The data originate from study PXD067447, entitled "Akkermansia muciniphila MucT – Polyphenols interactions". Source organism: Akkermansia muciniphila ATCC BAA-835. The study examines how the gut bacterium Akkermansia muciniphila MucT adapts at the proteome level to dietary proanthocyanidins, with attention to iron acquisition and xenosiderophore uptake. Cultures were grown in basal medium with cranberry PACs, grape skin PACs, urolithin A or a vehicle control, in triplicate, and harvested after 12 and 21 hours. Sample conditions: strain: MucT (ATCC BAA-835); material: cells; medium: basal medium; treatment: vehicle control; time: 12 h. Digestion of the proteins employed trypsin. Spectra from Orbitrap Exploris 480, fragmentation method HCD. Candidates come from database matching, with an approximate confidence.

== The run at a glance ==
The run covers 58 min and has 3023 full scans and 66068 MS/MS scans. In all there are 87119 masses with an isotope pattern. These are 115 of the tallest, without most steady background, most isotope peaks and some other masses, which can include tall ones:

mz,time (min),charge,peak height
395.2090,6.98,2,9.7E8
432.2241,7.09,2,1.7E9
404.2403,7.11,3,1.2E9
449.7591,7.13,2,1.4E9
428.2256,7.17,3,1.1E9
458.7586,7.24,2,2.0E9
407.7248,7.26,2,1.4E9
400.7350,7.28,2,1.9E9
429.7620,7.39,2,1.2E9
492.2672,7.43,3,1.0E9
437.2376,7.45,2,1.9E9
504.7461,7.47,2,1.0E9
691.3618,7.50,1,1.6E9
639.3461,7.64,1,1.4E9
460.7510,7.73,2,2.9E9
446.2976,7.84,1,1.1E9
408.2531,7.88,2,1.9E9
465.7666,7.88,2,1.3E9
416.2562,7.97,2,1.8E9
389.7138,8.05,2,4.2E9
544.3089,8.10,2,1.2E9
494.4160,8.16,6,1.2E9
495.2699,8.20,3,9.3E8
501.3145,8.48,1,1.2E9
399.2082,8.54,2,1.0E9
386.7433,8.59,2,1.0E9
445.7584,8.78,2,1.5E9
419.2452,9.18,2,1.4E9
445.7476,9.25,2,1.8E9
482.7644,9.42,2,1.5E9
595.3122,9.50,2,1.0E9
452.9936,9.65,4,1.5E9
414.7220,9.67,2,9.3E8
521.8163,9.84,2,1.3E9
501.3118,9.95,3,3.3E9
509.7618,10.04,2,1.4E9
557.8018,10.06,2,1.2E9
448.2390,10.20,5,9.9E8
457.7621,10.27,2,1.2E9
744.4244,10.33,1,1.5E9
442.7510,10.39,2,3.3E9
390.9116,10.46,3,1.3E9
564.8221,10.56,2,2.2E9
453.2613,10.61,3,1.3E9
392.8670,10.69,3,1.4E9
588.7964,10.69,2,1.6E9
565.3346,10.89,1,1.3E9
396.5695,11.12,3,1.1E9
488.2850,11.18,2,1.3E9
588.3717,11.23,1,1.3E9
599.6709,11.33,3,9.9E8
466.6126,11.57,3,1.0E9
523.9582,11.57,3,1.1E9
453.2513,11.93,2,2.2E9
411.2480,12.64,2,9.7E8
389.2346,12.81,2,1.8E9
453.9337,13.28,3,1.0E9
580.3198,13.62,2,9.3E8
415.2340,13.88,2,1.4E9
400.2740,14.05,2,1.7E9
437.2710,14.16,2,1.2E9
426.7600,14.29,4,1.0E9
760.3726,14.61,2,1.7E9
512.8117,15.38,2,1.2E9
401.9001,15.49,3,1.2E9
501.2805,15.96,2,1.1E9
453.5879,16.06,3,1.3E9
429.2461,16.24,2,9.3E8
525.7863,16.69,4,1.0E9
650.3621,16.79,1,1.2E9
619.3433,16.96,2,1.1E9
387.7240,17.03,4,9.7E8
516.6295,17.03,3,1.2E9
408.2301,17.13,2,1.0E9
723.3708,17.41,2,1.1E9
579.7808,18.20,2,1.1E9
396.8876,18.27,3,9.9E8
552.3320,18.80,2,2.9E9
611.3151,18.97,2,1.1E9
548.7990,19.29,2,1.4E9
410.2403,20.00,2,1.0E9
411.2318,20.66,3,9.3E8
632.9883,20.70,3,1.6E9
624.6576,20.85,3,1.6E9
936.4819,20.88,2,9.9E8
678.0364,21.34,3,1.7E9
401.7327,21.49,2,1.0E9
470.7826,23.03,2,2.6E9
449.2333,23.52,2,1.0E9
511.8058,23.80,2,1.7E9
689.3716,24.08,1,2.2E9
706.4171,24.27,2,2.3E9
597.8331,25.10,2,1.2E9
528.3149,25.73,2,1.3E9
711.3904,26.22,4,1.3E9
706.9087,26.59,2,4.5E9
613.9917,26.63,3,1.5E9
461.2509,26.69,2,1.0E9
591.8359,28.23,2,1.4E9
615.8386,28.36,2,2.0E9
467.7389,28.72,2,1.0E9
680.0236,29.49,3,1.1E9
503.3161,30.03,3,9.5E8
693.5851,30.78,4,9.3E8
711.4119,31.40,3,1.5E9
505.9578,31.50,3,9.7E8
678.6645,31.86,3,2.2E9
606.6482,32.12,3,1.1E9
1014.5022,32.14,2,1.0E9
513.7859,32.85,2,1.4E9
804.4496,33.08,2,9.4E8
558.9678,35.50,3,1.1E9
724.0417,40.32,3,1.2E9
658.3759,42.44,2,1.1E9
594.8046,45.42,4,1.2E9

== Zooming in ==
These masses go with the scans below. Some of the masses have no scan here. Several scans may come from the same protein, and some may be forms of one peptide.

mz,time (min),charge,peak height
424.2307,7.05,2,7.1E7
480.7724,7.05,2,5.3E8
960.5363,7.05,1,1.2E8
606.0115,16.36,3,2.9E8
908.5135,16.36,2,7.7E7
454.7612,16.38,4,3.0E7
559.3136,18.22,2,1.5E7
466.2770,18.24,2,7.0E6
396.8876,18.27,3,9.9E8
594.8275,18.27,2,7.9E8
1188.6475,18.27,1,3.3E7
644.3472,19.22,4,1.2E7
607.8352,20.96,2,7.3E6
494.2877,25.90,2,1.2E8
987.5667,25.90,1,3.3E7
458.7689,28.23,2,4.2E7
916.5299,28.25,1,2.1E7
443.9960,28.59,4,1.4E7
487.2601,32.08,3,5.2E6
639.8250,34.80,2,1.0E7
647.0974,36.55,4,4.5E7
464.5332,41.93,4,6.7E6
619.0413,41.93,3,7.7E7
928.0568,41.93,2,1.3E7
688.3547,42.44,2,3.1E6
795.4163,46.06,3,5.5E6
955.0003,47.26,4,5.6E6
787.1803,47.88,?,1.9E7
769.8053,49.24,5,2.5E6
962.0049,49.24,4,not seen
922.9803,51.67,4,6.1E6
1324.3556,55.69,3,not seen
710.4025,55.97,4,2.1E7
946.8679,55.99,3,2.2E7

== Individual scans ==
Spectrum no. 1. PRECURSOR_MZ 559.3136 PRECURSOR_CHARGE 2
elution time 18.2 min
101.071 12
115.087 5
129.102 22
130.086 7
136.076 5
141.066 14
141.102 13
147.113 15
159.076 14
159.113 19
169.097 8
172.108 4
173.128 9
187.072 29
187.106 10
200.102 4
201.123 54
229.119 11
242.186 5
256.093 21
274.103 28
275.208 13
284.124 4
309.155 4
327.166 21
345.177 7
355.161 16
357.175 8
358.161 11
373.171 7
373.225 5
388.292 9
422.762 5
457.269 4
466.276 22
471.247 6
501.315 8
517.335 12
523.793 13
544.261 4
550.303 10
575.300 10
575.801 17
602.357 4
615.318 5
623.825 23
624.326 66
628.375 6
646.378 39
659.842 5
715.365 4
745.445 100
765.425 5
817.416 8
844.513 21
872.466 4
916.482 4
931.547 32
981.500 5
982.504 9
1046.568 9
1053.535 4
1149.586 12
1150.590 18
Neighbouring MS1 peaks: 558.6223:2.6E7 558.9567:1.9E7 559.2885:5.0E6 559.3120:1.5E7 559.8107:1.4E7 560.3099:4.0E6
Matched peaks: 147.113 is y1 +K; 275.208 is y2 +K; 388.292 is y3 +L; 517.335 is y4 +E; 646.378 is y5 +E; 745.445 is y6 +V; 373.225 is y6^2; 844.513 is y7 +V; 422.762 is y7^2; 931.547 is y8 +S; 466.276 is y8^2; 1046.568 is y9 +D; 523.793 is y9^2; 187.072 is b2 +AD; 274.103 is b3 +S; 373.171 is b4 +V; 129.102 is y1-18; 130.086 is y1-17; 457.269 is y8-18^2; 256.093 is b3-18; 355.161 is b4-18; 159.076 is a2; 345.177 is a4; 550.303 is p-18^2; 159.113 is internal SV-28; 169.097 is internal SV-18; 187.106 is internal SV; 201.123 is internal VE-28; 229.119 is internal VE; 242.186 is internal LK; 358.161 is internal VEE; 471.247 is internal VEEL
Sequences that fit:
1. ADSVVEELKK | probable

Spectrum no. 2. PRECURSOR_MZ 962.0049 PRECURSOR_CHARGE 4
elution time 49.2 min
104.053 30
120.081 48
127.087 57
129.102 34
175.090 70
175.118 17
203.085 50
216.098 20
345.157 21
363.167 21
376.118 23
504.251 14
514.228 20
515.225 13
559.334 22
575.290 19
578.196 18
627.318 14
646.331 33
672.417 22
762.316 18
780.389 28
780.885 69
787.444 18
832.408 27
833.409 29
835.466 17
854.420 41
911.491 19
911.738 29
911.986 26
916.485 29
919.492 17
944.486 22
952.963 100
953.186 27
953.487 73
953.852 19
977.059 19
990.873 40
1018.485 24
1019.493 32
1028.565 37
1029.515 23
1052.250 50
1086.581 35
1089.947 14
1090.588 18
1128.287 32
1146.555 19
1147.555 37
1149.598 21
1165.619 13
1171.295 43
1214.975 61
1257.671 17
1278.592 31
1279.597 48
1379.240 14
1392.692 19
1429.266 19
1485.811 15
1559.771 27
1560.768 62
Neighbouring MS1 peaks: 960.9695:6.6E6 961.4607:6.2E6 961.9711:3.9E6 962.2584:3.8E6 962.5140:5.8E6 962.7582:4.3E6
Matched peaks: 175.118 is y1 +R; 559.334 is y5; 672.417 is y6 +L; 787.444 is y7 +D; 916.485 is y8 +E; 1086.581 is y10 +GI; 835.466 is y15^2; 977.059 is y18^2 +LGI; 1257.671 is y23^2; 919.492 is y26^3 +GGK; 1429.266 is y27^2 +T; 953.186 is y27^3; 1485.811 is y28^2 +L; 990.873 is y28^3; 1028.565 is y29^3 +I; 1052.250 is y30^3 +A; 1089.947 is y31^3 +I; 1128.287 is y32^3 +D; 1171.295 is y33^3 +E; 1214.975 is y34^3 +M; 203.085 is b2 +AM; 578.196 is b5 +MED; 762.316 is b7 +IA; 1146.555 is b11; 1090.588 is y20-17^2; 175.090 is a2; 376.118 is internal MED; 104.053 is imm. M
Sequences that fit:
1. AMMEDIAILTGGKCITEDLGIKLENVGIEDLGQAKR | secure
Another precursor seems to contribute: QSFPALMQWWAAQNSR [z=2] - 216.098 is b2; 363.167 is b3; 504.251 is y4; 575.290 is y5; 646.331 is y6; 832.408 is y7; 1018.485 is y8

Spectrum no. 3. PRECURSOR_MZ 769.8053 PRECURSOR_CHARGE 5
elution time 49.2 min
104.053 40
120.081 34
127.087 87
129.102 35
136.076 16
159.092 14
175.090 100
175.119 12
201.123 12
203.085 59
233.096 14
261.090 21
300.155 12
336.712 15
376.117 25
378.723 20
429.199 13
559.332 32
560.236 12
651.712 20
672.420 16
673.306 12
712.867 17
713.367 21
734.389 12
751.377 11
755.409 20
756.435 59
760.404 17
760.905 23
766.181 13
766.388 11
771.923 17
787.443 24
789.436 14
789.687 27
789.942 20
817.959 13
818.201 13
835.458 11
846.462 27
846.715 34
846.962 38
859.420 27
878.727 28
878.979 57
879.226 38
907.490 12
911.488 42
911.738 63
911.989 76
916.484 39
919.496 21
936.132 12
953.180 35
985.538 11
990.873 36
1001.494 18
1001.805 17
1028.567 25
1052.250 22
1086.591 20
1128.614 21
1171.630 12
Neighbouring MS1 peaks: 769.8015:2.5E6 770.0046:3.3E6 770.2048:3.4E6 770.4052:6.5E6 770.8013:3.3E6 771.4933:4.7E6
Same neutral mass as scan 2, at another charge and at about the same time. Recurring here: that scan's y8, y10, y15^2, y26^3, y27^3, y28^3, y29^3 and y30^3.
Matched peaks: 175.119 is y1 +R; 559.332 is y5; 672.420 is y6 +L; 336.712 is y6^2; 787.443 is y7 +D; 916.484 is y8 +E; 1086.591 is y10 +GI; 835.458 is y15^2; 651.712 is y18^3 +LGI; 919.496 is y26^3; 953.180 is y27^3 +T; 990.873 is y28^3 +L; 1028.567 is y29^3 +I; 1052.250 is y30^3 +A; 203.085 is b2 +AM; 175.090 is a2; 300.155 is internal DIA; 376.117 is internal MED; 429.199 is internal EDIA; 104.053 is imm. M
Sequences that fit:
1. AMMEDIAILTGGKCITEDLGIKLENVGIEDLGQAKR | probable

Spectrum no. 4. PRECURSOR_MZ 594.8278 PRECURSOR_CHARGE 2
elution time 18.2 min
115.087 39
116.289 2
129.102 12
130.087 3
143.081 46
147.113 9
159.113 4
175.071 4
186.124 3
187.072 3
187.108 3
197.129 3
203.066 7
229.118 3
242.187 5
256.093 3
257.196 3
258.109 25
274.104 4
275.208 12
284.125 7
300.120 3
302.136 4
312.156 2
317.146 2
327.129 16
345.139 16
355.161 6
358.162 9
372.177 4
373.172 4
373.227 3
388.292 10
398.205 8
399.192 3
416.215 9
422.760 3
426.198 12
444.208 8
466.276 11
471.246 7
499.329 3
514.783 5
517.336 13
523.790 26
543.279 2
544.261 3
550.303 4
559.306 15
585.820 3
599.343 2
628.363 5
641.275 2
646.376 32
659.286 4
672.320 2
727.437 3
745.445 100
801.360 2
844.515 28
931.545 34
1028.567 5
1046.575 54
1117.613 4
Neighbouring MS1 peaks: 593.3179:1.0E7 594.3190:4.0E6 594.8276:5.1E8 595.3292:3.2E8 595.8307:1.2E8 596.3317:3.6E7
Against scan 1, this peptide measures about 71.03 Da heavier. Recurring here: scan 1's y6, y6^2, y7, y7^2, y8, y8^2, y9 and y9^2. Moved by the same mass: scan 1's b3 to 345.139 (b4 here), b4 to 444.208 (b5 here).
Matched peaks: 147.113 is y1 +K; 275.208 is y2 +K; 388.292 is y3 +L; 517.336 is y4 +E; 646.376 is y5 +E; 745.445 is y6 +V; 373.227 is y6^2; 844.515 is y7 +V; 422.760 is y7^2; 931.545 is y8 +S; 466.276 is y8^2; 1046.575 is y9 +D; 523.790 is y9^2; 1117.613 is y10 +A; 559.306 is y10^2; 143.081 is b2 +AA; 258.109 is b3 +D; 345.139 is b4 +S; 444.208 is b5 +V; 543.279 is b6 +V; 672.320 is b7 +E; 801.360 is b8 +E; 129.102 is y1-18; 130.087 is y1-17; 257.196 is y2-18; 499.329 is y4-18; 628.363 is y5-18; 727.437 is y6-18; 1028.567 is y9-18; 514.783 is y9-18^2; 550.303 is y10-18^2; 327.129 is b4-18; 426.198 is b5-18; 115.087 is a2; 317.146 is a4; 416.215 is a5; 585.820 is p-18^2; 159.113 is internal SV-28; 175.071 is internal DS-28; 187.072 is internal AD; 187.108 is internal SV; 203.066 is internal DS; 229.118 is internal VE; 242.187 is internal LK; 256.093 is internal ADS-18; 274.104 is internal ADS; 284.125 is internal DSV-18; 302.136 is internal DSV; 358.162 is internal VEE; 372.177 is internal EEL; 373.172 is internal ADSV; 471.246 is internal VEEL
Sequences that fit:
1. AADSVVEELKK | secure

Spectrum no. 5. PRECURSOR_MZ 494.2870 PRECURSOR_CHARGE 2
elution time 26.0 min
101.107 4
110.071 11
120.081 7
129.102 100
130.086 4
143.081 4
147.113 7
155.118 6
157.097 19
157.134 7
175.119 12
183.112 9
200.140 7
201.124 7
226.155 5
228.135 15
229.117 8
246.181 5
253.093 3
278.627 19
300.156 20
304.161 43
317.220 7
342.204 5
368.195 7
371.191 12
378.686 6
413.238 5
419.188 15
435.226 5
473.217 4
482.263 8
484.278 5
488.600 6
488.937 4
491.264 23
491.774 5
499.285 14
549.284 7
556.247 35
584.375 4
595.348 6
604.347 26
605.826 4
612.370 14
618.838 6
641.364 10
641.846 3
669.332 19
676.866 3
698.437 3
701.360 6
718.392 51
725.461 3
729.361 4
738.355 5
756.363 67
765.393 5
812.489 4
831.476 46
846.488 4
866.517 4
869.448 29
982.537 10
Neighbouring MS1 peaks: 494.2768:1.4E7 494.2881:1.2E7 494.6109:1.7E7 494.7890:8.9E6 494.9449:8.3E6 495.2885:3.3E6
Matched peaks: 147.113 is y1 +K; 246.181 is y2 +V; 317.220 is y3 +A; 491.264 is y4 +C[+71.0371]; 604.347 is y5 +I; 718.392 is y6 +N; 831.476 is y7 +L; 157.097 is b2 +GV; 130.086 is y1-17; 701.360 is y6-17; 129.102 is a2; 473.217 is internal NIC[+71.0371]A; 101.107 is imm. K
Sequences that fit:
1. GVLNIC[+71.0371]AVK | probable

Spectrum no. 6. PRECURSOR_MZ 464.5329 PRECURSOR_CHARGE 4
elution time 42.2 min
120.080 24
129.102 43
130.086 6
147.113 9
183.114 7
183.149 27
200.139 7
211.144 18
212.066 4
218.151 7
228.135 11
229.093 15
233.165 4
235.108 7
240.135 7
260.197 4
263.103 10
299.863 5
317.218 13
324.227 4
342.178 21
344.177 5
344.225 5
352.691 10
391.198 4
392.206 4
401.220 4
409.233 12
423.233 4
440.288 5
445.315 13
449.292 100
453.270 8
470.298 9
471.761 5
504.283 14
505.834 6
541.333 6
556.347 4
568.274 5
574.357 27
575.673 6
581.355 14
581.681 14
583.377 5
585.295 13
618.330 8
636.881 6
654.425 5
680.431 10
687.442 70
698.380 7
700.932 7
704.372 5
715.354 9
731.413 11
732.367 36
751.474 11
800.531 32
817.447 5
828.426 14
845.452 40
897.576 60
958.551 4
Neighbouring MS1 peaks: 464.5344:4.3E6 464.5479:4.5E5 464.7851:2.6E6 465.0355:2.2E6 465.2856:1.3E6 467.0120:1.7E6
Matched peaks: 147.113 is y1 +K; 218.151 is y2 +A; 317.218 is y3 +V; 445.315 is y4 +K; 574.357 is y5 +E; 687.442 is y6 +L; 344.225 is y6^2; 800.531 is y7 +L; 897.576 is y8 +P; 449.292 is y8^2; 299.863 is y8^3; 505.834 is y9^2 +L; 636.881 is y11^2 +DF; 700.932 is y12^2 +K; 581.355 is y15^3 +NNL; 228.135 is b2 +IN; 342.178 is b3 +N; 698.380 is b6 +LKD; 845.452 is b7 +F; 423.233 is b7^2; 958.551 is b8 +L; 129.102 is y1-18; 130.086 is y1-17; 556.347 is y5-18; 440.288 is y8-18^2; 828.426 is b7-17; 200.139 is a2; 183.149 is internal LP-28; 211.144 is internal LP; 229.093 is internal NN; 235.108 is internal DF-28; 263.103 is internal DF; 324.227 is internal LPL; 391.198 is internal KDF; 453.270 is internal PLLE; 470.298 is internal LEKV; 504.283 is internal LKDF; 680.431 is internal PLLEKV; 120.080 is imm. F
Sequences that fit:
1. INNLKDFLPLLEKVAK | secure

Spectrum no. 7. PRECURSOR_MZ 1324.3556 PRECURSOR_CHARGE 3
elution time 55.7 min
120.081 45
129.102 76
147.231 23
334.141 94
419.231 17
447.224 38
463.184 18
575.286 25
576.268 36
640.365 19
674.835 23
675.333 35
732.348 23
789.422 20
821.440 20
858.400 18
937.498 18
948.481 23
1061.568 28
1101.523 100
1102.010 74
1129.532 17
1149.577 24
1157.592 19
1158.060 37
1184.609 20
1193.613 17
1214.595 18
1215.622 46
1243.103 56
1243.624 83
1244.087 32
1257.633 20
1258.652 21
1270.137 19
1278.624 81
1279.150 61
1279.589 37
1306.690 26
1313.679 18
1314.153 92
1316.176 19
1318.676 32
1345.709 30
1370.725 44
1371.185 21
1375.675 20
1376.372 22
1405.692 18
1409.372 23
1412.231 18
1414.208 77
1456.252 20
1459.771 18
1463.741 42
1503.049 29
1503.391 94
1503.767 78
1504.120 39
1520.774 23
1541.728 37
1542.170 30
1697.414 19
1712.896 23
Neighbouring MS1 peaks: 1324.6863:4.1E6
Matched peaks: 948.481 is y9; 1061.568 is y10 +I; 1345.709 is y13 +GNI; 640.365 is b6; 1313.679 is b25^2; 129.102 is y1-18; 821.440 is y16-17^2; 1157.592 is y22-17^2; 1243.103 is y24-18^2; 1243.624 is y24-17^2; 1503.767 is b29-17^2; 1318.676 is p-17^3
Sequences that fit:
1. ISKPVDSSKEVAQVATVSANWDAEIGNIIAEAMDKVGK | uncertain

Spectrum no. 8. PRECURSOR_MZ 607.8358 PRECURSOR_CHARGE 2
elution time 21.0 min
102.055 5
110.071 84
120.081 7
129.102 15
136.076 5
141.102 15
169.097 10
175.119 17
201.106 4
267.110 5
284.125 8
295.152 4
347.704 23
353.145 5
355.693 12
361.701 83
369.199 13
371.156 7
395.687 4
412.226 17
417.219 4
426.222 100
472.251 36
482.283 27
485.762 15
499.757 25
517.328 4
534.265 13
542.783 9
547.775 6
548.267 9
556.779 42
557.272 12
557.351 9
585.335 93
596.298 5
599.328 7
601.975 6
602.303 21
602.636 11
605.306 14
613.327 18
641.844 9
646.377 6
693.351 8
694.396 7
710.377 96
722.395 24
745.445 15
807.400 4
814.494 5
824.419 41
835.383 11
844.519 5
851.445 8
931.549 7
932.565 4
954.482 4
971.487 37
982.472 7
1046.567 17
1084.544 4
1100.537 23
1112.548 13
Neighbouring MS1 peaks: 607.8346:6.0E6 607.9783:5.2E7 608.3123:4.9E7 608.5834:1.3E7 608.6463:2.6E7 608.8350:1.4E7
Matched peaks: 517.328 is y4; 646.377 is y5 +E; 745.445 is y6 +V; 844.519 is y7 +V; 931.549 is y8 +S; 1046.567 is y9 +D; 169.097 is b2 +[+26.0157]-AA; 284.125 is b3 +D; 371.156 is b4 +S; 129.102 is y1-18; 353.145 is b4-18; 141.102 is a2; 599.328 is p-17^2; 102.055 is imm. E
Sequences that fit:
1. [+26.0157]-AADSVVEELKK | outside chance

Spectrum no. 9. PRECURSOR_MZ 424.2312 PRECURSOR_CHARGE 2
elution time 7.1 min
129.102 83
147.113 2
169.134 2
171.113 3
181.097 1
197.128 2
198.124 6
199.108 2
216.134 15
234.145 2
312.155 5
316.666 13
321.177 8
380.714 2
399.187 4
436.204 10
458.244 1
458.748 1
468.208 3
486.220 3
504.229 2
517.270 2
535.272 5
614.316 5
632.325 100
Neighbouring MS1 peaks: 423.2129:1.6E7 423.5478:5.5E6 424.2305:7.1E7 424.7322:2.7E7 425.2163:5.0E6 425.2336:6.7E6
Matched peaks: 147.113 is y1 +K; 234.145 is y2 +S; 321.177 is y3 +S; 436.204 is y4 +D; 535.272 is y5 +V; 632.325 is y6 +P; 316.666 is y6^2; 380.714 is y7^2 +K; 216.134 is b2 +SK; 614.316 is b6; 129.102 is y1-18; 198.124 is b2-18; 199.108 is b2-17; 169.134 is internal PV-28; 197.128 is internal PV; 312.155 is internal PVD; 399.187 is internal PVDS; 486.220 is internal PVDSS
Sequences that fit:
1. SKPVDSSK | secure

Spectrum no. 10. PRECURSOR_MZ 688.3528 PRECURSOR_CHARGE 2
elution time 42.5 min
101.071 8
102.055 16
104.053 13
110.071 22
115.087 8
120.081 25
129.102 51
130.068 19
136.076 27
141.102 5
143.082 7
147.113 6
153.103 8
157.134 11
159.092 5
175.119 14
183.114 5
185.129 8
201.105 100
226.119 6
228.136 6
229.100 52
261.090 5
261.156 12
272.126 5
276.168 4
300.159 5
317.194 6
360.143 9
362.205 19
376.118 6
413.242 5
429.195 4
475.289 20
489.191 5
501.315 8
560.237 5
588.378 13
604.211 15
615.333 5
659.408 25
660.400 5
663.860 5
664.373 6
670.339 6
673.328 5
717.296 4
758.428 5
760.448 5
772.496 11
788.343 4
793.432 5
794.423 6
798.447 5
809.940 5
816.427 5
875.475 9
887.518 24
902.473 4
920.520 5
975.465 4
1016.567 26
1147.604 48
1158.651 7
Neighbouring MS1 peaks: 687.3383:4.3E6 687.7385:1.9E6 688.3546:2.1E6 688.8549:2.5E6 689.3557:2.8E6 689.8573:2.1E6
Matched peaks: 147.113 is y1 +K; 261.156 is y3 +GG; 362.205 is y4 +T; 475.289 is y5 +L; 588.378 is y6 +I; 659.408 is y7 +A; 772.496 is y8 +I; 887.518 is y9 +D; 1016.567 is y10 +E; 1147.604 is y11 +M; 229.100 is b2 +[+26.0157]-AM; 360.143 is b3 +M; 489.191 is b4 +E; 604.211 is b5 +D; 717.296 is b6 +I; 788.343 is b7 +A; 129.102 is y1-18; 201.105 is a2; 157.134 is internal IA-28; 185.129 is internal IA; 261.090 is internal ME; 300.159 is internal DIA; 376.118 is internal MED; 413.242 is internal DIAI; 102.055 is imm. E; 104.053 is imm. M
Sequences that fit:
1. [+26.0157]-AMMEDIAILTGGK | favoured

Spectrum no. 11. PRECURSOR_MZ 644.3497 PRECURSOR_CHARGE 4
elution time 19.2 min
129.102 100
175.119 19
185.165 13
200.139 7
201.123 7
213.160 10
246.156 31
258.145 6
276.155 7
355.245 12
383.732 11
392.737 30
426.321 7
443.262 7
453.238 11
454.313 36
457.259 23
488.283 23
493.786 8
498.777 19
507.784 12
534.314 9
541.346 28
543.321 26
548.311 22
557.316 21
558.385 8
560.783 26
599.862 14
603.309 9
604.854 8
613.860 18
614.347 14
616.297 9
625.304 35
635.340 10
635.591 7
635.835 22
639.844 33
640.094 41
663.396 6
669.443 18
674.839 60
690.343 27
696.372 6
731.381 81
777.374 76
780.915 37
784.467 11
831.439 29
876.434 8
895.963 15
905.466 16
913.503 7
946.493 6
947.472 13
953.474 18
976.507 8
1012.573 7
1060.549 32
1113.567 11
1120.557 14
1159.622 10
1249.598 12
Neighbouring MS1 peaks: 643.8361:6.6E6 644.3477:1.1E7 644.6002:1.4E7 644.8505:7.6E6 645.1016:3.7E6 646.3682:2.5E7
Matched peaks: 175.119 is y1 +R; 246.156 is y2 +A; 488.283 is y4 +IE; 603.309 is y5 +D; 690.343 is y6 +S; 777.374 is y7 +S; 905.466 is y8 +K; 453.238 is y8^2; 976.507 is y9 +A; 1120.557 is y11 +GS; 560.783 is y11^2; 1249.598 is y12 +E; 625.304 is y12^2; 674.839 is y13^2 +V; 731.381 is y14^2 +I; 780.915 is y15^2 +V; 831.439 is y16^2 +T; 895.963 is y17^2 +E; 953.474 is y18^2 +D; 355.245 is b3 +RVV; 454.313 is b4 +V; 541.346 is b5 +S; 669.443 is b6 +K; 784.467 is b7 +D; 392.737 is b7^2; 913.503 is b8 +E; 457.259 is b8^2; 507.784 is b9^2 +T; 557.316 is b10^2 +V; 613.860 is b11^2 +I; 663.396 is b12^2 +V; 696.372 is b20^3; 616.297 is y12-18^2; 383.732 is b7-18^2; 498.777 is b9-18^2; 548.311 is b10-18^2; 604.854 is b11-18^2; 426.321 is a4; 639.844 is p-18^4; 640.094 is p-17^4; 185.165 is internal VI-28; 200.139 is internal AK; 201.123 is internal TV; 213.160 is internal VI
Sequences that fit:
1. RVVVSKDETVIVEGSAKSSDIEAR | secure
Another precursor seems to contribute: KVLADLAVSDEK [z=2] - 276.155 is y2; 876.434 is y8; 947.472 is y9; 1012.573 is b10; 1060.549 is y10; 1159.622 is y11

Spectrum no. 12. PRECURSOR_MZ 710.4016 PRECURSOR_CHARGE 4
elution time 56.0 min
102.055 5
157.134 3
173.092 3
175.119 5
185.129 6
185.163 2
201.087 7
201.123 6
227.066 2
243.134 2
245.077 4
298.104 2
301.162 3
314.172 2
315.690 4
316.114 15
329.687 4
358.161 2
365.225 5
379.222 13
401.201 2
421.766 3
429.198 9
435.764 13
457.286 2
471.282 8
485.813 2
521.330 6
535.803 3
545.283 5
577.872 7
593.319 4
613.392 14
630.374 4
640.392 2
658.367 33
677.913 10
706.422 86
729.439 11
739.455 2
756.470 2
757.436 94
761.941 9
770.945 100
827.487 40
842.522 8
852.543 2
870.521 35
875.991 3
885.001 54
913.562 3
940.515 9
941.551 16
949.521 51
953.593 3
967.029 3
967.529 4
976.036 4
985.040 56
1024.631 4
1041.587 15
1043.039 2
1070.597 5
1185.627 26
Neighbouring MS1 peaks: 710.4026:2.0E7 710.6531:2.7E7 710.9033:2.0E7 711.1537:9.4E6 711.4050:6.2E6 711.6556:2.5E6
Matched peaks: 175.119 is y1 +R; 485.813 is y8^2; 521.330 is y9^2 +A; 577.872 is y10^2 +L; 613.392 is y11^2 +A; 677.913 is y12^2 +E; 706.422 is y13^2 +G; 770.945 is y14^2 +E; 827.487 is y15^2 +I; 885.001 is y16^2 +D; 949.521 is y17^2 +E; 985.040 is y18^2 +A; 1041.587 is y19^2 +I; 301.162 is b3 +SGR; 545.283 is b5 +PF; 658.367 is b6 +L; 329.687 is b6^2; 757.436 is b7 +V; 379.222 is b7^2; 870.521 is b8 +I; 435.764 is b8^2; 941.551 is b9 +A; 471.282 is b9^2; 1070.597 is b10 +E; 535.803 is b10^2; 1185.627 is b11 +D; 593.319 is b11^2; 640.392 is y5-17; 739.455 is y6-17; 852.543 is y7-17; 953.593 is y8-17; 1024.631 is y9-17; 761.941 is y14-18^2; 875.991 is y16-18^2; 940.515 is y17-18^2; 976.036 is y18-18^2; 630.374 is a6; 729.439 is a7; 842.522 is a8; 913.562 is a9; 157.134 is internal IA-28; 173.092 is internal AT; 185.129 is internal IA; 201.087 is internal AE; 227.066 is internal ED-18; 243.134 is internal IE; 245.077 is internal ED; 298.104 is internal AED-18; 314.172 is internal IAE; 316.114 is internal AED; 358.161 is internal EDI; 429.198 is internal IAED; 102.055 is imm. E
Sequences that fit:
1. SGRPFLVIAEDIEGEALATLVVNRLR | secure

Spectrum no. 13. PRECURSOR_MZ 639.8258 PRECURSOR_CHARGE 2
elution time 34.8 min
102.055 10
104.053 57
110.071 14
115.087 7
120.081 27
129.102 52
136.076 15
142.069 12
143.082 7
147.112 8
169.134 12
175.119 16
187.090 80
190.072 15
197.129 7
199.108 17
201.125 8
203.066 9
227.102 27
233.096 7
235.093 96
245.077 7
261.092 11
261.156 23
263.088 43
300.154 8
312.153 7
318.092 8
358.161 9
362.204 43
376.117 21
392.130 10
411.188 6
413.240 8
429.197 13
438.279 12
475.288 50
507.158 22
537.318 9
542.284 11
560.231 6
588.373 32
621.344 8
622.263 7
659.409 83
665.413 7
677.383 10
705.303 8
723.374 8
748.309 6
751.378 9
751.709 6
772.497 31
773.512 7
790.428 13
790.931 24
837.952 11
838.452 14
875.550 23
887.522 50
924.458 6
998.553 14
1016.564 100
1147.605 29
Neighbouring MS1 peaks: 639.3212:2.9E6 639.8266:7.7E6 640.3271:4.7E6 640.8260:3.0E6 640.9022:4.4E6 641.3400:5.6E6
Matched peaks: 147.112 is y1 +K; 261.156 is y3 +GG; 362.204 is y4 +T; 475.288 is y5 +L; 588.373 is y6 +I; 659.409 is y7 +A; 772.497 is y8 +I; 887.522 is y9 +D; 1016.564 is y10 +E; 1147.605 is y11 +M; 263.088 is b2 +MM; 392.130 is b3 +E; 507.158 is b4 +D; 129.102 is y1-18; 998.553 is y10-18; 245.077 is b2-18; 235.093 is a2; 233.096 is internal ME-28; 261.092 is internal ME; 300.154 is internal DIA; 358.161 is internal EDI; 376.117 is internal MED; 413.240 is internal DIAI; 429.197 is internal EDIA; 102.055 is imm. E; 104.053 is imm. M
Sequences that fit:
1. MMEDIAILTGGK | secure

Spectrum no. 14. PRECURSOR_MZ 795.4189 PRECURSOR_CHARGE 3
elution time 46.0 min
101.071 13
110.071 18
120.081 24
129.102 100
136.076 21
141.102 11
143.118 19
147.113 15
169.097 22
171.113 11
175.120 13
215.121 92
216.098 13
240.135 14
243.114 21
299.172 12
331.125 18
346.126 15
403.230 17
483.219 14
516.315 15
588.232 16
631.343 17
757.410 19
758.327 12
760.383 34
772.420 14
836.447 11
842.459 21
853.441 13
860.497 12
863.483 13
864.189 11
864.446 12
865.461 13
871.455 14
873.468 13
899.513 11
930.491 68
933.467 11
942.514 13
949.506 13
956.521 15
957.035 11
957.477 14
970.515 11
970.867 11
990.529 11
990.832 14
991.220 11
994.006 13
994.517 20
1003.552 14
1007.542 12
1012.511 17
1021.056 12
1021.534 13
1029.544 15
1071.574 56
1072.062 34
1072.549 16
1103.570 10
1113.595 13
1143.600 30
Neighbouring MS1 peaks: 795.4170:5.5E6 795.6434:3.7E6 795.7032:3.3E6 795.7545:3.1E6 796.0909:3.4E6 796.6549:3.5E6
Matched peaks: 147.113 is y1 +K; 403.230 is y4 +GQA; 516.315 is y5 +L; 631.343 is y6 +D; 760.383 is y7 +E; 873.468 is y8 +I; 930.491 is y9 +G; 1029.544 is y10 +V; 1143.600 is y11 +N; 757.410 is y14^2 +KLE; 842.459 is y16^2 +GI; 956.521 is y18^2 +DL; 1021.056 is y19^2 +E; 1071.574 is y20^2 +T; 243.114 is b2 +[+26.0157]-CI; 588.232 is b5 +TED; 758.327 is b7 +LG; 129.102 is y1-18; 1012.511 is y10-17; 215.121 is a2; 143.118 is internal LG-28; 171.113 is internal LG; 299.172 is internal LGQ; 346.126 is internal TED; 101.071 is imm. Q
Sequences that fit:
1. [+26.0157]-CITEDLGIKLENVGIEDLGQAK | probable

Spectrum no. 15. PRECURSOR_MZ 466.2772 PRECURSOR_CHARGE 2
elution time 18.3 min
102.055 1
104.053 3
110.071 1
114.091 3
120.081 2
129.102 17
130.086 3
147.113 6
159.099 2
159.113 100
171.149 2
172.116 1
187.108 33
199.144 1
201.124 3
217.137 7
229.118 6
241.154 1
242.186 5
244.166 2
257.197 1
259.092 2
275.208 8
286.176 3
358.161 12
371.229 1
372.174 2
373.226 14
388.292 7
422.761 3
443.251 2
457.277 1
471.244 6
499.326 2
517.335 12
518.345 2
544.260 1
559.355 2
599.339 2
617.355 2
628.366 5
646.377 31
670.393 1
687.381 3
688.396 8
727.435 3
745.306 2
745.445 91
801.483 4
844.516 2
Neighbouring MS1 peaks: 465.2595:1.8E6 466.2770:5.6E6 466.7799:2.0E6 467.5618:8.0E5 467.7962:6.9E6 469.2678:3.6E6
Compared with scan 1, the neutral mass is about 186.07 Da lighter. Shared peaks include that scan's y2, y3, y4, y5, y6, y6^2, y7 and y7^2.
Matched peaks: 147.113 is y1 +K; 275.208 is y2 +K; 388.292 is y3 +L; 517.335 is y4 +E; 646.377 is y5 +E; 745.445 is y6 +V; 373.226 is y6^2; 844.516 is y7 +V; 422.761 is y7^2; 187.108 is b2 +SV; 286.176 is b3 +V; 544.260 is b5 +EE; 129.102 is y1-18; 130.086 is y1-17; 257.197 is y2-18; 499.326 is y4-18; 628.366 is y5-18; 727.435 is y6-18; 159.113 is a2; 171.149 is internal VV-28; 199.144 is internal VV; 201.124 is internal VE-28; 229.118 is internal VE; 242.186 is internal LK; 259.092 is internal EE; 358.161 is internal VEE; 371.229 is internal ELK; 372.174 is internal EEL; 471.244 is internal VEEL; 102.055 is imm. E
Sequences that fit:
1. SVVEELKK | secure

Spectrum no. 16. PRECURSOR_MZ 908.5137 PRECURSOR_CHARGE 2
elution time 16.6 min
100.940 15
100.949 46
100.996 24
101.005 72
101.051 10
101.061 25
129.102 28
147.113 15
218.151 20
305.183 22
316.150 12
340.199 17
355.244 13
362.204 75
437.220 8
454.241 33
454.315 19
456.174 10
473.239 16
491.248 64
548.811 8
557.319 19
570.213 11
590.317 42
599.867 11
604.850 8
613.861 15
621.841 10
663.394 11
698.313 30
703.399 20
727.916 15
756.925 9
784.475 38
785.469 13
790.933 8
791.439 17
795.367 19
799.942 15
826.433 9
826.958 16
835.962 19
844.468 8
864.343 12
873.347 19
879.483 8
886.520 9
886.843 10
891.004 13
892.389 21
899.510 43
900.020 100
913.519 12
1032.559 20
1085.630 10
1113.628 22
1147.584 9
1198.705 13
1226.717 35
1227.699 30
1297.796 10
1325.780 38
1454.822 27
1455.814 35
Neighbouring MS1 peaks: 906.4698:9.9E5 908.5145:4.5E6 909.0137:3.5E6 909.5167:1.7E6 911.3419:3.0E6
Relative to scan 11, the neutral mass is about 758.36 Da lighter. Shared peaks include scan 11's b3, b4, b7, b8, b10^2, b11^2 and b12^2. Moved by the same mass: that scan's y8 to 147.113 (y1 here), y9 to 218.151 (y2 here), y11 to 362.204 (y4 here), y12 to 491.248 (y5 here).
Matched peaks: 147.113 is y1 +K; 218.151 is y2 +A; 305.183 is y3 +S; 362.204 is y4 +G; 491.248 is y5 +E; 590.317 is y6 +V; 703.399 is y7 +I; 1032.559 is y10 +ETV; 1147.584 is y11 +D; 355.244 is b3 +RVV; 454.315 is b4 +V; 784.475 is b7 +SKD; 913.519 is b8 +E; 1113.628 is b10 +TV; 557.319 is b10^2; 1226.717 is b11 +I; 613.861 is b11^2; 1325.780 is b12 +V; 663.394 is b12^2; 1454.822 is b13 +E; 727.916 is b13^2; 799.942 is b15^2 +GS; 129.102 is y1-18; 473.239 is y5-18; 548.811 is b10-17^2; 604.850 is b11-18^2; 790.933 is b15-18^2; 1085.630 is a10; 899.510 is p-18^2; 1455.814 is b13 isotope
Sequences that fit:
1. RVVVSKDETVIVEGSAK | secure

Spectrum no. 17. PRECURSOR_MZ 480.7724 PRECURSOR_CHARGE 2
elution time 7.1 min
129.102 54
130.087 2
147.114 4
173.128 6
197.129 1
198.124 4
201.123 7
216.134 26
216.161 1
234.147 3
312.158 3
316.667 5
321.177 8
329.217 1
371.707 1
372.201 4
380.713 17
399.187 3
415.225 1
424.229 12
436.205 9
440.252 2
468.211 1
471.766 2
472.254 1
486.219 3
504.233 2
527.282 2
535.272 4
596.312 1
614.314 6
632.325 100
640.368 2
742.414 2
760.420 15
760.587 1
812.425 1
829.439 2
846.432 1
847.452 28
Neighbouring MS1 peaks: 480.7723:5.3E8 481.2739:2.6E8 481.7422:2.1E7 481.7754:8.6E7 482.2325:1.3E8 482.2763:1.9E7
Relative to scan 9, this peptide measures about 113.08 Da heavier. The two peak together, so the shorter may have broken off the longer in the ion source. Recurring here: that scan's y1, y2, y3, y4, y5, y6, y6^2 and y7^2. Moved by the same mass: scan 9's b2 to 329.217 (b3 here).
Matched peaks: 147.114 is y1 +K; 234.147 is y2 +S; 321.177 is y3 +S; 436.205 is y4 +D; 535.272 is y5 +V; 632.325 is y6 +P; 316.667 is y6^2; 760.420 is y7 +K; 380.713 is y7^2; 847.452 is y8 +S; 424.229 is y8^2; 201.123 is b2 +IS; 329.217 is b3 +K; 640.368 is b6 +PVD; 129.102 is y1-18; 130.087 is y1-17; 216.134 is y2-18; 614.314 is y6-18; 742.414 is y7-18; 371.707 is y7-18^2; 372.201 is y7-17^2; 829.439 is y8-18; 415.225 is y8-18^2; 173.128 is a2; 471.766 is p-18^2; 472.254 is p-17^2; 197.129 is internal PV; 312.158 is internal PVD; 399.187 is internal PVDS; 440.252 is internal KPVD; 486.219 is internal PVDSS
Sequences that fit:
1. ISKPVDSSK | secure

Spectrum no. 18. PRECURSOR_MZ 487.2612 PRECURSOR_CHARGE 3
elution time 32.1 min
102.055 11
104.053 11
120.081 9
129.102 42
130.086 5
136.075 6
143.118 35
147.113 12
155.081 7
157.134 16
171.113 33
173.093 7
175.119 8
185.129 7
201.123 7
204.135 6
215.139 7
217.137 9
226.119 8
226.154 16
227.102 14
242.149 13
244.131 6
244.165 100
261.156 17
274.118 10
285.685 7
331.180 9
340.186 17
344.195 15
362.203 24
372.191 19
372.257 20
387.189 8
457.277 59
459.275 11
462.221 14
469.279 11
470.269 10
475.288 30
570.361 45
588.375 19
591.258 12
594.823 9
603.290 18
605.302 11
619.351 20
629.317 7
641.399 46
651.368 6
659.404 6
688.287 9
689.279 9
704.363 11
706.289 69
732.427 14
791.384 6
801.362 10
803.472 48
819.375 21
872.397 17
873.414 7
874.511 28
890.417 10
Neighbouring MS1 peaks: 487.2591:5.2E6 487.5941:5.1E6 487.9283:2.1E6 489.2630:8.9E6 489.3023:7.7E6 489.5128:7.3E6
Matched peaks: none
Sequences that fit: not identified

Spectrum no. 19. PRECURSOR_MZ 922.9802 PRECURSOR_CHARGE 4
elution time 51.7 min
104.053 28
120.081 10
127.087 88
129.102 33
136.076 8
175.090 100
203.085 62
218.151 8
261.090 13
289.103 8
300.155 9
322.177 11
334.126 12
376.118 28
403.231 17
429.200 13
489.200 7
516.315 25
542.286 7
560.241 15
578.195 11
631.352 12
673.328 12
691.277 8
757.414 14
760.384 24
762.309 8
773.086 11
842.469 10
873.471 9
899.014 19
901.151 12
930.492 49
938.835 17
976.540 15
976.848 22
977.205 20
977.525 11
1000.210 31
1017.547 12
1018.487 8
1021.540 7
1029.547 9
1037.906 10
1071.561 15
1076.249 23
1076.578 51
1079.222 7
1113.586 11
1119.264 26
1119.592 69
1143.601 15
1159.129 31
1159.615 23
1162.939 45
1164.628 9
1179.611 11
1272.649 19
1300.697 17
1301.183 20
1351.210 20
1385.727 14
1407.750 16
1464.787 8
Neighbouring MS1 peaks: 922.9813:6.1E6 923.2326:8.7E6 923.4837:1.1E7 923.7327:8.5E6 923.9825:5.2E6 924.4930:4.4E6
Against scan 3, this peptide measures about 156.10 Da lighter. Recurring here: that scan's b2. Moved by the same mass, divided by the ion's charge: that scan's y5 to 403.231 (y4 here), y6 to 516.315 (y5 here), y8 to 760.384 (y7 here), y10 to 930.492 (y9 here), y15^2 to 757.414 (y14^2 here).
Matched peaks: 218.151 is y2 +AK; 403.231 is y4 +GQ; 516.315 is y5 +L; 760.384 is y7 +ED; 873.471 is y8 +I; 930.492 is y9 +G; 1029.547 is y10 +V; 1143.601 is y11 +N; 1272.649 is y12 +E; 1385.727 is y13 +L; 757.414 is y14^2 +K; 842.469 is y16^2 +GI; 899.014 is y17^2 +L; 1071.561 is y20^2 +TED; 1179.611 is y22^2 +CI; 1300.697 is y25^2 +GGK; 1351.210 is y26^2 +T; 901.151 is y26^3; 1407.750 is y27^2 +L; 938.835 is y27^3; 976.540 is y28^3 +I; 1000.210 is y29^3 +A; 1037.906 is y30^3 +I; 1076.249 is y31^3 +D; 1119.264 is y32^3 +E; 1162.939 is y33^3 +M; 203.085 is b2 +AM; 334.126 is b3 +M; 578.195 is b5 +ED; 691.277 is b6 +I; 762.309 is b7 +A; 129.102 is y1-18; 1119.592 is y21-17^2; 175.090 is a2; 261.090 is internal ME; 300.155 is internal DIA; 376.118 is internal MED; 429.200 is internal EDIA; 489.200 is internal MEDI; 104.053 is imm. M; 1076.578 is y31^3 isotope
Sequences that fit:
1. AMMEDIAILTGGKCITEDLGIKLENVGIEDLGQAK | secure

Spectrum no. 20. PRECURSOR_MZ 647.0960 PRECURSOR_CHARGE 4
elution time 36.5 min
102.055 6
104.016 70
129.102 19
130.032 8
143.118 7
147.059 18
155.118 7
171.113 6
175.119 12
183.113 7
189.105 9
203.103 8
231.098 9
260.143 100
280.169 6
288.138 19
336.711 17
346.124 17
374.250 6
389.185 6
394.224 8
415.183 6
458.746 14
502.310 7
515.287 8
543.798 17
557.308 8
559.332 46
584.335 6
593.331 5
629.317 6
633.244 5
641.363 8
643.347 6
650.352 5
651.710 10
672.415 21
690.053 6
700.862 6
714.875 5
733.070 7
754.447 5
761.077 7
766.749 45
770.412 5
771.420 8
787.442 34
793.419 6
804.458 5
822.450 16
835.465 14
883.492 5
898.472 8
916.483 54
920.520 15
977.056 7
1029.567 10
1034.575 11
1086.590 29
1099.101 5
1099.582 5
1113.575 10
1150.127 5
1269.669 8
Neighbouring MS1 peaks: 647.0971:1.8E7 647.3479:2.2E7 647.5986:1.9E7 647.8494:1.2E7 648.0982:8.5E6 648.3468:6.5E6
Against scan 3, the neutral mass is about 1259.64 Da lighter. The peaks in common include scan 3's y5, y6, y6^2, y7, y8, y10, y15^2 and y18^3.
Matched peaks: 175.119 is y1 +R; 374.250 is y3 +AK; 502.310 is y4 +Q; 559.332 is y5 +G; 280.169 is y5^2; 672.415 is y6 +L; 336.711 is y6^2; 787.442 is y7 +D; 394.224 is y7^2; 916.483 is y8 +E; 458.746 is y8^2; 1029.567 is y9 +I; 515.287 is y9^2; 1086.590 is y10 +G; 543.798 is y10^2; 593.331 is y11^2 +V; 650.352 is y12^2 +N; 714.875 is y13^2 +E; 771.420 is y14^2 +L; 835.465 is y15^2 +K; 557.308 is y15^3; 920.520 is y17^2 +GI; 977.056 is y18^2 +L; 651.710 is y18^3; 1034.575 is y19^2 +D; 690.053 is y19^3; 1099.101 is y20^2 +E; 733.070 is y20^3; 766.749 is y21^3 +T; 288.138 is b2 +C[+71.0371]I; 389.185 is b3 +T; 700.862 is b12^2; 770.412 is y7-17; 898.472 is y8-18; 883.492 is y16-17^2; 147.059 is a1; 260.143 is a2; 143.118 is internal LG-28; 171.113 is internal LG; 203.103 is internal TE-28; 231.098 is internal TE; 346.124 is internal TED; 415.183 is internal EDLG; 102.055 is imm. E
Sequences that fit:
1. C[+71.0371]ITEDLGIKLENVGIEDLGQAKR | favoured

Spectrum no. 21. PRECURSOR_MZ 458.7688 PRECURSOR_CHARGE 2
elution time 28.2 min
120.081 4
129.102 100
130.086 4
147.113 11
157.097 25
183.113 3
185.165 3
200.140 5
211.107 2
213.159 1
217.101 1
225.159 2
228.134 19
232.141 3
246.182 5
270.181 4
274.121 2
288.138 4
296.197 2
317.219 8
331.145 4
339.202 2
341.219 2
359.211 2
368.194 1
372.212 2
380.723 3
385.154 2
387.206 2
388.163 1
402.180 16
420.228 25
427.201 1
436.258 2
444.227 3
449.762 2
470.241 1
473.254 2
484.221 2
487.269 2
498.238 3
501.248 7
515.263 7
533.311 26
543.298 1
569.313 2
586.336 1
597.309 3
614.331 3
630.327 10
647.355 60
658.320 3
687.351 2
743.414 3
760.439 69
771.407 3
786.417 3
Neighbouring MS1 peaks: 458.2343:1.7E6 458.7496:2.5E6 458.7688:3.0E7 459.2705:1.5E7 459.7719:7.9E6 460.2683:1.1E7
Compared with scan 5, this peptide measures about 71.04 Da lighter. The peaks in common include that scan's b2, y1, y2 and y3. Shifted by that mass: scan 5's y4 to 420.228, y5 to 533.311, y6 to 647.355, y7 to 760.439.
Matched peaks: 147.113 is y1 +K; 246.182 is y2 +V; 317.219 is y3 +A; 420.228 is y4 +C; 533.311 is y5 +I; 647.355 is y6 +N; 760.439 is y7 +L; 380.723 is y7^2; 157.097 is b2 +GV; 270.181 is b3 +L; 130.086 is y1-17; 630.327 is y6-17; 743.414 is y7-17; 372.212 is y7-17^2; 129.102 is a2; 449.762 is p-18^2; 185.165 is internal VL-28; 200.140 is internal LN-28; 213.159 is internal VL; 217.101 is internal IC; 228.134 is internal LN; 274.121 is internal CAV; 288.138 is internal ICA; 331.145 is internal NIC; 341.219 is internal LNI; 387.206 is internal ICAV; 402.180 is internal NICA; 444.227 is internal LNIC
Sequences that fit:
1. GVLNICAVK | secure

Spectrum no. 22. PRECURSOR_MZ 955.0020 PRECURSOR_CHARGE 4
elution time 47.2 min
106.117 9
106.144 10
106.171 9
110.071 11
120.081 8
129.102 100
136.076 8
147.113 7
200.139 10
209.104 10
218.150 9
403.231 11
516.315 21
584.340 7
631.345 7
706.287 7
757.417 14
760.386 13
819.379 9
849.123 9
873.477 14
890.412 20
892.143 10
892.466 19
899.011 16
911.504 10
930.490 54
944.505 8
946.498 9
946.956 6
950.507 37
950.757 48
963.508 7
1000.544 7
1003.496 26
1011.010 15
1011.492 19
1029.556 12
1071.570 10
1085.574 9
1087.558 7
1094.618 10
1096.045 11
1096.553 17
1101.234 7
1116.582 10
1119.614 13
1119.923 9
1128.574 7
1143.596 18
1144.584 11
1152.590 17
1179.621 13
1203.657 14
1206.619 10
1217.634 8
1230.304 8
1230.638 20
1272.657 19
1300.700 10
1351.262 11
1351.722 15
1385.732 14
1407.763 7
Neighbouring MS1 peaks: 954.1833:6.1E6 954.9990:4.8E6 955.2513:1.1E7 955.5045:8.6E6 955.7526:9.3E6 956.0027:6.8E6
Relative to scan 19, this peptide measures about 128.09 Da heavier. The peaks in common include scan 19's y12, y13, y14^2, y17^2, y20^2, y22^2, y25^2 and y27^2. Shifted by that mass: scan 19's b5 to 706.287 (b6 here), b6 to 819.379 (b7 here), b7 to 890.412 (b8 here).
Matched peaks: 147.113 is y1 +K; 218.150 is y2 +A; 403.231 is y4 +GQ; 516.315 is y5 +L; 631.345 is y6 +D; 760.386 is y7 +E; 873.477 is y8 +I; 930.490 is y9 +G; 1029.556 is y10 +V; 1143.596 is y11 +N; 1272.657 is y12 +E; 1385.732 is y13 +L; 757.417 is y14^2 +K; 899.011 is y17^2 +LGI; 1071.570 is y20^2 +TED; 1179.621 is y22^2 +CI; 1300.700 is y25^2 +GGK; 1407.763 is y27^2 +LT; 1206.619 is y34^3; 1230.304 is y35^3 +A; 200.139 is b2 +KA; 706.287 is b6; 819.379 is b7 +I; 890.412 is b8 +A; 1003.496 is b9 +I; 1116.582 is b10 +L; 1217.634 is b11 +T; 1096.045 is b21^2; 1152.590 is b22^2 +I; 849.123 is b24^3 +KL; 892.143 is b25^3 +E; 1101.234 is b31^3; 129.102 is y1-18; 1119.614 is y21-17^2; 950.507 is p-18^4; 950.757 is p-17^4; 1096.553 is b21^2 isotope; 1230.638 is y35^3 isotope
Sequences that fit:
1. KAMMEDIAILTGGKCITEDLGIKLENVGIEDLGQAK | secure

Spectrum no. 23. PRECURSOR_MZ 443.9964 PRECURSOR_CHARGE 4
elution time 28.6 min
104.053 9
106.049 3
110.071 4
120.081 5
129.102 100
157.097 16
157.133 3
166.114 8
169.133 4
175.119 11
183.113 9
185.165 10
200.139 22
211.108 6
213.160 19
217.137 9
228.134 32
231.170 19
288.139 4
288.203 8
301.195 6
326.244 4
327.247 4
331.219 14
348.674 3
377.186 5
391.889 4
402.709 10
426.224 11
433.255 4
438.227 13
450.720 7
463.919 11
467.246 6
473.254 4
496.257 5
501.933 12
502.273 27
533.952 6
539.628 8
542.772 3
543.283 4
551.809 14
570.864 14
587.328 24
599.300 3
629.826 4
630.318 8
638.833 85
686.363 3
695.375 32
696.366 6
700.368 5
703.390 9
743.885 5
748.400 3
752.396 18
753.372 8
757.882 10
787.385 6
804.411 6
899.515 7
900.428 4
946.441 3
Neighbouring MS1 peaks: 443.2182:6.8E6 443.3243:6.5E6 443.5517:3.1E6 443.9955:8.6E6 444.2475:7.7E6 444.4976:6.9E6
Matched peaks: 175.119 is y1 +R; 331.219 is y2 +R; 166.114 is y2^2; 804.411 is y7; 402.709 is y7^2; 438.227 is y8^2 +A; 502.273 is y9^2 +K; 551.809 is y10^2 +V; 587.328 is y11^2 +A; 391.889 is y11^3; 638.833 is y12^2 +C; 426.224 is y12^3; 695.375 is y13^2 +I; 463.919 is y13^3; 752.396 is y14^2 +N; 501.933 is y14^3; 539.628 is y15^3 +L; 157.097 is b2 +GV; 787.385 is y7-17; 629.826 is y12-18^2; 630.318 is y12-17^2; 686.363 is y13-18^2; 743.885 is y14-17^2; 129.102 is a2; 185.165 is internal VL-28; 200.139 is internal KA; 213.160 is internal VL; 228.134 is internal LN; 288.139 is internal ICA; 120.081 is imm. F
Sequences that fit:
1. GVLNICAVKAPGFGDRR | secure

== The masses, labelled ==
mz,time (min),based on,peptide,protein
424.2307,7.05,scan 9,SKPVDSSK,groEL
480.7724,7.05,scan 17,ISKPVDSSK,groEL
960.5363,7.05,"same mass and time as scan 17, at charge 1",ISKPVDSSK,groEL
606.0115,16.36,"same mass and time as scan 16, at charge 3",RVVVSKDETVIVEGSAK,groEL
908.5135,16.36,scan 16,RVVVSKDETVIVEGSAK,groEL
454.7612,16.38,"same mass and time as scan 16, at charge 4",RVVVSKDETVIVEGSAK,groEL
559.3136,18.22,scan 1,ADSVVEELKK,groEL
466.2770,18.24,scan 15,SVVEELKK,groEL
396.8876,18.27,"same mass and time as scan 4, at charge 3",AADSVVEELKK,groEL
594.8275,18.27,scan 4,AADSVVEELKK,groEL
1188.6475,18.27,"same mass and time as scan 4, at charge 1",AADSVVEELKK,groEL
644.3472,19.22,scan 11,RVVVSKDETVIVEGSAKSSDIEAR,groEL
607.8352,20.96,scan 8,[+26.0157]-AADSVVEELKK (only a guess),"groEL, if the peptide is right"
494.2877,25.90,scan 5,GVLNIC[+71.0371]AVK,groEL
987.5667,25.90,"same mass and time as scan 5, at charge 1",GVLNIC[+71.0371]AVK,groEL
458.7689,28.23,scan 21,GVLNICAVK,groEL
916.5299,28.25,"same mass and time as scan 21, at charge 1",GVLNICAVK,groEL
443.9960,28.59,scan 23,GVLNICAVKAPGFGDRR,groEL
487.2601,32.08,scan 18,unknown,-
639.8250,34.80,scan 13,MMEDIAILTGGK,groEL
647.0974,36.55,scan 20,C[+71.0371]ITEDLGIKLENVGIEDLGQAKR (uncertain),"groEL, if the peptide is right"
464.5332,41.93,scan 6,INNLKDFLPLLEKVAK,groEL
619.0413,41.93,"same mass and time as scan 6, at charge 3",INNLKDFLPLLEKVAK,groEL
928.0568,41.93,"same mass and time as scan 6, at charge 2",INNLKDFLPLLEKVAK,groEL
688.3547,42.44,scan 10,[+26.0157]-AMMEDIAILTGGK (uncertain),"groEL, if the peptide is right"
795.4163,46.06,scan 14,[+26.0157]-CITEDLGIKLENVGIEDLGQAK,groEL
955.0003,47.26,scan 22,KAMMEDIAILTGGKCITEDLGIKLENVGIEDLGQAK,groEL
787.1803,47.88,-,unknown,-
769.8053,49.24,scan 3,AMMEDIAILTGGKCITEDLGIKLENVGIEDLGQAKR,groEL
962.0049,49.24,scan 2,AMMEDIAILTGGKCITEDLGIKLENVGIEDLGQAKR,groEL
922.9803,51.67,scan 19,AMMEDIAILTGGKCITEDLGIKLENVGIEDLGQAK,groEL
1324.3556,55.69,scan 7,ISKPVDSSKEVAQVATVSANWDAEIGNIIAEAMDKVGK (uncertain),"groEL, if the peptide is right"
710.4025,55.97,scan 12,SGRPFLVIAEDIEGEALATLVVNRLR,groEL
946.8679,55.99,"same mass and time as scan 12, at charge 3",SGRPFLVIAEDIEGEALATLVVNRLR,groEL

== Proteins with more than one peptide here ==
- Scans 1, 2, 3, 4, 5, 6, 9, 11, 12, 13, 14, 15, 16, 17, 19, 21, 22 and 23: 16 peptides of Chaperonin GroEL (groEL, B2UKV8). These scans cover residues 122-141 and 226-344 of its 550 residues. Scans 7, 8, 10 and 20 may belong here too.